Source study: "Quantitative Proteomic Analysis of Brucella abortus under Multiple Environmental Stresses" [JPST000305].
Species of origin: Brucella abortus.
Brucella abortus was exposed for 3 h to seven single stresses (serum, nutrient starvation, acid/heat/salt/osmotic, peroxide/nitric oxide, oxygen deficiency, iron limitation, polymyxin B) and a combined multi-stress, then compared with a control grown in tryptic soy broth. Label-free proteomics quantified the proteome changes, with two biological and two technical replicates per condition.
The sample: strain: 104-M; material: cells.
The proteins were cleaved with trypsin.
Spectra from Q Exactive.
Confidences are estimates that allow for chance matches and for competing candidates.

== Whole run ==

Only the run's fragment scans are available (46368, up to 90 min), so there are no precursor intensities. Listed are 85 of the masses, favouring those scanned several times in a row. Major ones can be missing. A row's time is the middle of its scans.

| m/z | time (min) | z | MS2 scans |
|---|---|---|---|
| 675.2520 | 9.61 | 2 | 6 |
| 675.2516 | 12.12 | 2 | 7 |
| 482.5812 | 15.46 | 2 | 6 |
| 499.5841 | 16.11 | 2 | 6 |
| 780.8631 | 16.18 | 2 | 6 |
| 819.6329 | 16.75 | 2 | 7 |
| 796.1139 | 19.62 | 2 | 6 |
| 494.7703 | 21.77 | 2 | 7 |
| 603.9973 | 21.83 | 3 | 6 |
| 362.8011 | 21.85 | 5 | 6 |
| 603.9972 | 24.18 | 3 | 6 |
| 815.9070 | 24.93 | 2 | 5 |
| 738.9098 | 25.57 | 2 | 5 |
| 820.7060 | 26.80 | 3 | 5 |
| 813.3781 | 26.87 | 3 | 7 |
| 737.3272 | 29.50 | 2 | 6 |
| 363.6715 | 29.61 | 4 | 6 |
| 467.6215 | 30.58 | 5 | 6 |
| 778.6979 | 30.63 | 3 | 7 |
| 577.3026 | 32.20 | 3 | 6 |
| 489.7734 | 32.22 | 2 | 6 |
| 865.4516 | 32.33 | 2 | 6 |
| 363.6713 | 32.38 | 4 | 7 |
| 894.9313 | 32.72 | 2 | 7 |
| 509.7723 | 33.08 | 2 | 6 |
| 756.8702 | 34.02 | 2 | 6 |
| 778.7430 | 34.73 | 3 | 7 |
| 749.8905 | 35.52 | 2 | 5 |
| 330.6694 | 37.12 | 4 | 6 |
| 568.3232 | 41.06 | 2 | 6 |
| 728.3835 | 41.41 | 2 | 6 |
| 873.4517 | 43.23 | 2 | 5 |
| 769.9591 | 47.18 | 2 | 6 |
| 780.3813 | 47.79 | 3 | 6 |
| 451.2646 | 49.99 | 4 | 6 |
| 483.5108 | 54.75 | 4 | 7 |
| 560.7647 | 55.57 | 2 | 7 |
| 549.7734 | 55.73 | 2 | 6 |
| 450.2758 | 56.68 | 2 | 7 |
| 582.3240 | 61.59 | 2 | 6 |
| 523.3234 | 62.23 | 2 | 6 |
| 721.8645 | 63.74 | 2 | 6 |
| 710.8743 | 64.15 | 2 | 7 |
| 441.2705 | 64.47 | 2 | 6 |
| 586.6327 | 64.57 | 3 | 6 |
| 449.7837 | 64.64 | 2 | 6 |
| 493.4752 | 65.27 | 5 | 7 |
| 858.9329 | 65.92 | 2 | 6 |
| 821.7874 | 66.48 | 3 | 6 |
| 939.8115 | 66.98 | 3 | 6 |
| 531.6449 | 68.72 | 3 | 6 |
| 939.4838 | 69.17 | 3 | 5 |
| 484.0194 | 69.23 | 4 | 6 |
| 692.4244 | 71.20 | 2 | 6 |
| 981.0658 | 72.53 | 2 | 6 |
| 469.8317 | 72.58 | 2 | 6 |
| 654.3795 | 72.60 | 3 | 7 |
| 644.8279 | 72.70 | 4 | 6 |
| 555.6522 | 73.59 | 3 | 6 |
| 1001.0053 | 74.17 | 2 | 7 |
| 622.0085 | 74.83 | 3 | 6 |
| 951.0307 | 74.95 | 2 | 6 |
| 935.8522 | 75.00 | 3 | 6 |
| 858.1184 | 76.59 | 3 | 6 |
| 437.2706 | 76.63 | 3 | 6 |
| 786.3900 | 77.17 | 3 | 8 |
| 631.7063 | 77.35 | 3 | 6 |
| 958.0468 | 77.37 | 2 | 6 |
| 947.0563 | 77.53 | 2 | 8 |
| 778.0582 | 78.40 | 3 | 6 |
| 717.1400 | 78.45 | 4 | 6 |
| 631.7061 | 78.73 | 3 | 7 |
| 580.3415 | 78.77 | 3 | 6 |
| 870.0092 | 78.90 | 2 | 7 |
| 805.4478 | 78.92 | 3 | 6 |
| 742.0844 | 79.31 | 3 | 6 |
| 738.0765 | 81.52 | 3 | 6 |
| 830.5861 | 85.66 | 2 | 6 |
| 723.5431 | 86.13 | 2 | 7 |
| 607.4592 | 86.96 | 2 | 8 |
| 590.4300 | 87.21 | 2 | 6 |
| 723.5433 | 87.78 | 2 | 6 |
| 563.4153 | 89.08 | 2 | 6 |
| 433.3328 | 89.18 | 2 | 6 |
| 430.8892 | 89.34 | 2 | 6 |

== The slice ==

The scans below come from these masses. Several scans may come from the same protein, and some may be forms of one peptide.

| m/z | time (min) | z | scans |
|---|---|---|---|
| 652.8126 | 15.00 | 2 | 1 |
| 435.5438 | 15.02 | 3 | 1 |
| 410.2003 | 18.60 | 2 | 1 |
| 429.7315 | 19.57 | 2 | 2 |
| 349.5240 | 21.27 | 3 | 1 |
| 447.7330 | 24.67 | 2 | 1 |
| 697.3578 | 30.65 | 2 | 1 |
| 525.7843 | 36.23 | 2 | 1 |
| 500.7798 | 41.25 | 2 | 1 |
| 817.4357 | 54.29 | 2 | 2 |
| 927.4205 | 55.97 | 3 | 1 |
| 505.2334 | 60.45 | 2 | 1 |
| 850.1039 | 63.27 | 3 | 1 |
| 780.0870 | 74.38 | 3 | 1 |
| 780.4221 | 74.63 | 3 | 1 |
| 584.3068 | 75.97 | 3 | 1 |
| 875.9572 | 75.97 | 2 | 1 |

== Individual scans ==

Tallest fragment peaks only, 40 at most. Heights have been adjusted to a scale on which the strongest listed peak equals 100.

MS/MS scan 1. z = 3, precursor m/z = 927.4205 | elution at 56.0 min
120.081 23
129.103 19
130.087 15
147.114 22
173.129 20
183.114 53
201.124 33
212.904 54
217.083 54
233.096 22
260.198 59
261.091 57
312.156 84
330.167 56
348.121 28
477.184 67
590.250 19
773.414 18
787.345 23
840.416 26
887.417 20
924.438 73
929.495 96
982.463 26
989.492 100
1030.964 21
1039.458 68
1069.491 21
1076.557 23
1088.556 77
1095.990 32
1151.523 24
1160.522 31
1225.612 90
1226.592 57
Fragment annotation: 147.114 (y1), 260.198 (y2), 773.414 (y7), 989.492 (y9), 1088.556 (y10), 1225.612 (y11), 924.438 (y16++), 1039.458 (y18++), 1095.990 (y19++), 1160.522 (y20++), 201.124 (b2), 330.167 (b3), 590.250 (b5), 129.103 (y1-H2O), 130.087 (y1-NH3), 887.417 (y15-NH3++), 1030.964 (y18-NH3++), 1151.523 (y20-H2O++), 183.114 (b2-H2O), 312.156 (b3-H2O), 173.129 (a2), 217.083 (internal SE), 233.096 (internal EM-CO), 261.091 (internal EM), 348.121 (internal SEM)
Peptide: ISEMEIDDGC[Carbamidomethyl]YELHVTDENGNVLK (prob. 99%)
From: PepSY domain-containing protein (BruAb1_1622, Q57BP2)

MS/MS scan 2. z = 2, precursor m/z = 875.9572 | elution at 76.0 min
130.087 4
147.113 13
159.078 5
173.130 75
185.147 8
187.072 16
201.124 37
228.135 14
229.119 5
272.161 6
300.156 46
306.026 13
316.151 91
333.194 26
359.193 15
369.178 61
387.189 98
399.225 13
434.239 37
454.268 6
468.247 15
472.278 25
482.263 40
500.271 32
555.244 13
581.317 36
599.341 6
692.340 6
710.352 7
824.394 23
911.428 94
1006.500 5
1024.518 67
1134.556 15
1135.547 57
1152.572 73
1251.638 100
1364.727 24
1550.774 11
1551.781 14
Fragment annotation: 147.113 (y1), 333.194 (y2), 434.239 (y3), 710.352 (y5), 824.394 (y6), 911.428 (y7), 1024.518 (y8), 1152.572 (y9), 1251.638 (y10), 1364.727 (y11), 1550.774 (y13), 201.124 (b2), 316.151 (b3), 387.189 (b4), 500.271 (b5), 599.341 (b6), 130.087 (y1-NH3), 692.340 (y5-H2O), 1006.500 (y8-H2O), 1134.556 (y9-H2O), 1135.547 (y9-NH3), 369.178 (b4-H2O), 482.263 (b5-H2O), 173.130 (a2), 359.193 (a4), 472.278 (a5), 159.078 (internal DA-CO), 187.072 (internal DA), 228.135 (internal VQ), 229.119 (internal ID), 300.156 (internal IDA), 399.225 (internal DALV), 1551.781 (y13 13C)
Peptide: SIDALVQLSNEFTWK (prob. 99%)
From: PepSY domain-containing protein (BruAb1_1622, Q57BP2)

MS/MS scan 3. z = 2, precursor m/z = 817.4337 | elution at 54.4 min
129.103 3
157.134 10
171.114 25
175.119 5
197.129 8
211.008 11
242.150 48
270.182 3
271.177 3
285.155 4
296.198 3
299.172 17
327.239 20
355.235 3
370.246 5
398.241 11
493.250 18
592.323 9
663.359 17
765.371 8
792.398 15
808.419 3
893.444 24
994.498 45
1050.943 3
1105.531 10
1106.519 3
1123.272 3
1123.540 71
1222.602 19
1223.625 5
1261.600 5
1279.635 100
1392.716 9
Fragment annotation: 175.119 (y1), 493.250 (y4), 592.323 (y5), 663.359 (y6), 792.398 (y7), 893.444 (y8), 994.498 (y9), 1123.540 (y10), 1222.602 (y11), 1279.635 (y12), 1392.716 (y13), 171.114 (b2), 242.150 (b3), 355.235 (b4), 1105.531 (y10-H2O), 1106.519 (y10-NH3), 1261.600 (y12-H2O), 327.239 (a4), 808.419 (precursor-H2O++), 270.182 (internal IGV), 299.172 (internal GAIG)
Peptide: LGAIGVETTEAVGNFR (prob. 99%)
From: Zinc metalloprotease (BruAb1_1162, Q57CY3)

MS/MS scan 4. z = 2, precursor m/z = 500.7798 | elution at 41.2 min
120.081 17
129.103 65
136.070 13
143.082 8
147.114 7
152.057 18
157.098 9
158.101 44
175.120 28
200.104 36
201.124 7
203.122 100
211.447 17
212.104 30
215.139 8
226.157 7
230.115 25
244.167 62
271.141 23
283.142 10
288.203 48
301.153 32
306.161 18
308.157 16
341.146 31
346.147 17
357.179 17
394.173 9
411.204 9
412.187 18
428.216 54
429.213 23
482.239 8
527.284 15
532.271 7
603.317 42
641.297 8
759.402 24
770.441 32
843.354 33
Fragment annotation: 147.114 (y1), 244.167 (y2), 770.441 (y7), 346.147 (b3), 129.103 (y1-H2O), 226.157 (y2-H2O), 641.297 (b6-NH3), 203.122 (a2), 357.179 (internal DLQ), 428.216 (internal DLQA)
Peptide: MVDLQAVPK (prob. 70%); something unlisted (prob. 30%)
From: Zinc metalloprotease (BruAb1_1162, Q57CY3), if the peptide is right

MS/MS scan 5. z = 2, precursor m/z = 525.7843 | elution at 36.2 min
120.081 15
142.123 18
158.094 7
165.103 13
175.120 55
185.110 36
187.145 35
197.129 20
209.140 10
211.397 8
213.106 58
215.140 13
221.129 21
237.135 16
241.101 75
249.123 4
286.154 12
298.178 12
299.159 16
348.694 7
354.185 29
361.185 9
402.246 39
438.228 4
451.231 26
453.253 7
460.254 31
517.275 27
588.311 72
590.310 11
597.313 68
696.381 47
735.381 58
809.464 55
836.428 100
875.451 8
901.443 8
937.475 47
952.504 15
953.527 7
Fragment annotation: 175.120 (y1), 402.246 (y3), 517.275 (y4), 588.311 (y5), 735.381 (y6), 836.428 (y7), 937.475 (y8), 215.140 (b2), 158.094 (y1-NH3), 286.154 (y2-NH3), 197.129 (b2-H2O), 298.178 (b3-H2O), 187.145 (a2), 221.129 (internal TF-CO), 249.123 (internal TF), 120.081 (immonium F)
Peptide: ITTFADVQR (prob. 99%)
From: Zinc metalloprotease (BruAb1_1162, Q57CY3)

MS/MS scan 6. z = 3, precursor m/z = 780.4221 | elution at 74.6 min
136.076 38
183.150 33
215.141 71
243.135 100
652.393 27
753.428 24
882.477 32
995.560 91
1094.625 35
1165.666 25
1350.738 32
Fragment annotation: 652.393 (y6), 753.428 (y7), 882.477 (y8), 995.560 (y9), 1094.625 (y10), 1165.666 (y11), 1350.738 (y13), 243.135 (b2), 215.141 (a2), 136.076 (immonium Y)
Peptide: IEYGPLESVGQAVIETGHIIGR at M+1 (prob. 90%)
From: Zinc metalloprotease (BruAb1_1162, Q57CY3)

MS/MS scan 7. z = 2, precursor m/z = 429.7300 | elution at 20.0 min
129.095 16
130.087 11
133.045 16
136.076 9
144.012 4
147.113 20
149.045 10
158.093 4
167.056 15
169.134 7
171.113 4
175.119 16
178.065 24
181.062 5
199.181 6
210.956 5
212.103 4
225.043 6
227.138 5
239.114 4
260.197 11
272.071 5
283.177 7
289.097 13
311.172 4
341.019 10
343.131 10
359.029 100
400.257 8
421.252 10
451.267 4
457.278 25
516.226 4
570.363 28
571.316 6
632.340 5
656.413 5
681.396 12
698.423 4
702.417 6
Fragment annotation: 147.113 (y1), 400.257 (y4), 457.278 (y5), 570.363 (y6), 698.423 (y7), 289.097 (b2), 516.226 (b5), 130.087 (y1-NH3), 681.396 (y7-NH3), 272.071 (b2-NH3), 133.045 (a1), 212.103 (internal GGP), 311.172 (internal GGPV)
Peptide: C[Carbamidomethyl]QLGGPVK (prob. 99%)
From: Zinc metalloprotease (BruAb1_1162, Q57CY3)

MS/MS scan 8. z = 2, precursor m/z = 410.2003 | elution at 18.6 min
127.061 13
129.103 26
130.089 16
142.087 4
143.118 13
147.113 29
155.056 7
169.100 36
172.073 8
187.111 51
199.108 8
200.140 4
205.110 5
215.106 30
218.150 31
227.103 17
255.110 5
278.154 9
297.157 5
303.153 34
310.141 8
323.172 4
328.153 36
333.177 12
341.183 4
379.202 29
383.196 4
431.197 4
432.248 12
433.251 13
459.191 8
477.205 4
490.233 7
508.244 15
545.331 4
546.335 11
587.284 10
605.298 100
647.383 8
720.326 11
Fragment annotation: 147.113 (y1), 278.154 (y2), 379.202 (y3), 508.244 (y4), 605.298 (y5), 303.153 (y5++), 720.326 (y6), 215.106 (b2), 129.103 (y1-H2O), 490.233 (y4-H2O), 587.284 (y5-H2O), 187.111 (a2), 199.108 (internal PE-CO), 227.103 (internal PE), 310.141 (internal PET-H2O), 328.153 (internal PET), 459.191 (internal PETM)
Peptide: VDPETMK (prob. 99%)
From: PepSY domain-containing protein (BruAb1_1622, Q57BP2)

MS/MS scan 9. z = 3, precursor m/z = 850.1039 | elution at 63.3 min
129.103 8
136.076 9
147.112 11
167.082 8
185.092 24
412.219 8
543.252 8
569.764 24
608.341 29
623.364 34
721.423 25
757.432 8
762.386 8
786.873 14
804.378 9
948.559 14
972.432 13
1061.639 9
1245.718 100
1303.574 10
Fragment annotation: nothing assigned
Peptide: not identified

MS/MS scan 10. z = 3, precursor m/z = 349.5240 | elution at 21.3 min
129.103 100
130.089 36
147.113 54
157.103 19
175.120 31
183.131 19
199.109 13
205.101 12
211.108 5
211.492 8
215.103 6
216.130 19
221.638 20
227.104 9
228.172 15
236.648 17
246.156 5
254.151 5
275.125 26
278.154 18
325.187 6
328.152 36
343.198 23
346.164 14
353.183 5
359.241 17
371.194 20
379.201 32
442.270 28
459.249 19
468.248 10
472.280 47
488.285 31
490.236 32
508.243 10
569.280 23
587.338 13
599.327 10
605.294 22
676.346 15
Relative to scan 8, the neutral mass is about 227.16 Da heavier. Recurring here: that scan's y1, y2, y3, y4 and y5. Moved by the same mass: scan 8's b2 to 442.270 (b4 here).
Fragment annotation: 147.113 (y1), 278.154 (y2), 379.201 (y3), 508.243 (y4), 605.294 (y5), 228.172 (b2), 442.270 (b4), 221.638 (b4++), 129.103 (y1-H2O), 130.089 (y1-NH3), 490.236 (y4-H2O), 328.152 (internal PET), 343.198 (internal KVD)
Peptide: VKVDPETMK (prob. 98%)
From: PepSY domain-containing protein (BruAb1_1622, Q57BP2)
Likely interfering peptide: HHAIVELAR [z=3] - 175.120 (y1), 246.156 (y2), 275.125 (b2), 346.164 (b3), 359.241 (y3), 459.249 (b4), 488.285 (y4)

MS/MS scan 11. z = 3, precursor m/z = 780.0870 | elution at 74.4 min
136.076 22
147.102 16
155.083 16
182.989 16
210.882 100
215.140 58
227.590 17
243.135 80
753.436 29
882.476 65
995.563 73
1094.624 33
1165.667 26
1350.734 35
Fragment annotation: 753.436 (y7), 882.476 (y8), 995.563 (y9), 1094.624 (y10), 1165.667 (y11), 1350.734 (y13), 243.135 (b2), 215.140 (a2), 155.083 (internal GP), 136.076 (immonium Y)
Peptide: IEYGPLESVGQAVIETGHIIGR (prob. 90%)
From: Zinc metalloprotease (BruAb1_1162, Q57CY3)

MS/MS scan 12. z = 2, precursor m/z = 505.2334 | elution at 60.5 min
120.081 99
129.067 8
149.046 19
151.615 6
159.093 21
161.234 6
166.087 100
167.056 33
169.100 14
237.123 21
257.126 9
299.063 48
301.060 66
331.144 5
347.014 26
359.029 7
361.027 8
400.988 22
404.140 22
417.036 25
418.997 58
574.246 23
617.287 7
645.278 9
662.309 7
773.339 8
Fragment annotation: 166.087 (y1), 237.123 (y2), 404.140 (b3), 574.246 (b5), 645.278 (b6), 773.339 (b7), 617.287 (a6), 129.067 (internal GA), 257.126 (internal GAQ), 331.144 (internal C[Carbamidomethyl]GI), 120.081 (immonium F), 159.093 (immonium W)
Peptide: WC[Carbamidomethyl]GIGAQAF (prob. 99%)
From: Zinc metalloprotease (BruAb1_1162, Q57CY3)

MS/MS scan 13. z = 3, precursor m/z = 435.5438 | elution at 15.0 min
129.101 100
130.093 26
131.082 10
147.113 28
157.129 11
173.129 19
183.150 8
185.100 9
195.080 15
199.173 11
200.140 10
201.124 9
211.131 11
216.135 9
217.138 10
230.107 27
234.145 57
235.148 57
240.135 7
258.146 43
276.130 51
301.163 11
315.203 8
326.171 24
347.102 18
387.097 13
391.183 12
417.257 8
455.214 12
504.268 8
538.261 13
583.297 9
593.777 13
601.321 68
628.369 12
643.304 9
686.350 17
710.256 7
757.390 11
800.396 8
Fragment annotation: 147.113 (y1), 391.183 (y3), 504.268 (y4), 601.321 (y5), 301.163 (y5++), 538.261 (y9++), 258.146 (y2-H2O), 593.777 (y10-NH3++), 326.171 (internal PLD), 347.102 (internal C[Carbamidomethyl]DA), 455.214 (internal PLDE)
Peptide: TQC[Carbamidomethyl]DAKPLDEK (prob. 99%)
From: PepSY domain-containing protein (BruAb1_1622, Q57BP2)

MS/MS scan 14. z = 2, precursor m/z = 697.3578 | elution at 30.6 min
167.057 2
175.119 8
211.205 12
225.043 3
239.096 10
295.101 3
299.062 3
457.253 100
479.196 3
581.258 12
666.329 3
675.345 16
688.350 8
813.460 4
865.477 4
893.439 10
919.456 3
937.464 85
Fragment annotation: nothing assigned
Peptide: unknown

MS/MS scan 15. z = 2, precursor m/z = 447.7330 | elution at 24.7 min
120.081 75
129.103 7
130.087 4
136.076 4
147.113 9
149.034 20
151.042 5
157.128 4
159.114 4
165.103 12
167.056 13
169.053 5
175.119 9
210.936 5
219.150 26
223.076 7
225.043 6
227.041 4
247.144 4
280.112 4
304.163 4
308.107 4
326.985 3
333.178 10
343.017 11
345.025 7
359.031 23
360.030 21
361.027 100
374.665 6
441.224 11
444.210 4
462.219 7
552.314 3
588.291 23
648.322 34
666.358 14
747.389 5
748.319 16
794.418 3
Fragment annotation: 147.113 (y1), 333.178 (y3), 462.219 (y4), 648.322 (y6), 747.389 (y7), 247.144 (b2), 129.103 (y1-H2O), 130.087 (y1-NH3), 444.210 (y4-H2O), 219.150 (a2), 120.081 (immonium F)
Peptide: FVSVEGEK (prob. 99%)
From: Zinc metalloprotease (BruAb1_1162, Q57CY3)

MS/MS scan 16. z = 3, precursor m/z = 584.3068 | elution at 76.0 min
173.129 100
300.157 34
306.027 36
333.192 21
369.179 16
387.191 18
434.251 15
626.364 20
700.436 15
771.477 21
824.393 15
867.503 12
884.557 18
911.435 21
The same neutral mass as scan 2, in a different charge state and at about the same time. Recurring here: scan 2's b4, y2, y6 and y7.
Fragment annotation: 333.192 (y2), 824.393 (y6), 911.435 (y7), 387.191 (b4), 369.179 (b4-H2O), 173.129 (a2), 300.157 (internal IDA)
Peptide: SIDALVQLSNEFTWK (prob. 90%)
From: PepSY domain-containing protein (BruAb1_1622, Q57BP2)

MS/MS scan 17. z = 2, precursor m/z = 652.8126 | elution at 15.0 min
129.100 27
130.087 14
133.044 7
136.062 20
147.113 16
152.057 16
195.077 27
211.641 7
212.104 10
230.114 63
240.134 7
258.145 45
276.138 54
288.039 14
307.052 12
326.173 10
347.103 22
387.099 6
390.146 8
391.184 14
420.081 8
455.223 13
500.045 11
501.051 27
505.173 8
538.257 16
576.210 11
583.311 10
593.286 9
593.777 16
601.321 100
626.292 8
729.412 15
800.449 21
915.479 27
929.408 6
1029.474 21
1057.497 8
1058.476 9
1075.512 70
Same neutral mass as scan 13, at another charge and at about the same time. Shared peaks include that scan's y1, y3, y5 and y9++.
Fragment annotation: 147.113 (y1), 391.184 (y3), 601.321 (y5), 729.412 (y6), 800.449 (y7), 915.479 (y8), 1075.512 (y9), 538.257 (y9++), 230.114 (b2), 390.146 (b3), 505.173 (b4), 576.210 (b5), 1029.474 (b9), 130.087 (y1-NH3), 258.145 (y2-H2O), 583.311 (y5-H2O), 1057.497 (y9-H2O), 1058.476 (y9-NH3), 593.286 (y10-H2O++), 593.777 (y10-NH3++), 212.104 (b2-H2O), 326.173 (internal PLD), 347.103 (internal C[Carbamidomethyl]DA), 133.044 (immonium C(cam))
Peptide: TQC[Carbamidomethyl]DAKPLDEK (prob. 99%)
From: PepSY domain-containing protein (BruAb1_1622, Q57BP2)

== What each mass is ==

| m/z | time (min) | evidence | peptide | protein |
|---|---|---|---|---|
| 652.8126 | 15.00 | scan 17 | TQC[Carbamidomethyl]DAKPLDEK | PepSY domain-containing protein (Q57BP2) |
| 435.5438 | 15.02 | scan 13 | TQC[Carbamidomethyl]DAKPLDEK | PepSY domain-containing protein (Q57BP2) |
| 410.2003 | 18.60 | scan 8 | VDPETMK | PepSY domain-containing protein (Q57BP2) |
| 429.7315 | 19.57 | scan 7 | C[Carbamidomethyl]QLGGPVK | Zinc metalloprotease (Q57CY3) |
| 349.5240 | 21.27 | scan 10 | VKVDPETMK | PepSY domain-containing protein (Q57BP2) |
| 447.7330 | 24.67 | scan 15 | FVSVEGEK | Zinc metalloprotease (Q57CY3) |
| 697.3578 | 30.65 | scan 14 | not assigned | - |
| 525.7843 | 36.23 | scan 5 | ITTFADVQR | Zinc metalloprotease (Q57CY3) |
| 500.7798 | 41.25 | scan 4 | MVDLQAVPK (uncertain) | Zinc metalloprotease (Q57CY3), if the peptide is right |
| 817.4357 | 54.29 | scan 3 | LGAIGVETTEAVGNFR | Zinc metalloprotease (Q57CY3) |
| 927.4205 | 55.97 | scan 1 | ISEMEIDDGC[Carbamidomethyl]YELHVTDENGNVLK | PepSY domain-containing protein (Q57BP2) |
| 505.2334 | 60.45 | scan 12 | WC[Carbamidomethyl]GIGAQAF | Zinc metalloprotease (Q57CY3) |
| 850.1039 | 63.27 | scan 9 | not assigned | - |
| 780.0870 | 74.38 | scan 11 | IEYGPLESVGQAVIETGHIIGR | Zinc metalloprotease (Q57CY3) |
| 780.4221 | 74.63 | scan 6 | IEYGPLESVGQAVIETGHIIGR at M+1 | Zinc metalloprotease (Q57CY3) |
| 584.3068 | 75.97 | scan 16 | SIDALVQLSNEFTWK | PepSY domain-containing protein (Q57BP2) |
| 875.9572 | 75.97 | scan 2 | SIDALVQLSNEFTWK | PepSY domain-containing protein (Q57BP2) |

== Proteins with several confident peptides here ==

- Scans 1, 2, 8, 10, 13, 16 and 17: 5 peptides of PepSY domain-containing protein (BruAb1_1622, Q57BP2). These scans cover residues 23-81 of its 105 residues.
- Scans 3, 5, 6, 7, 11, 12 and 15: 6 peptides of Zinc metalloprotease (BruAb1_1162, Q57CY3). These scans cover residues 43-51, 173-189, 231-246, 248-269 and 285-292 of its 379 residues. Scan 4 may belong here too.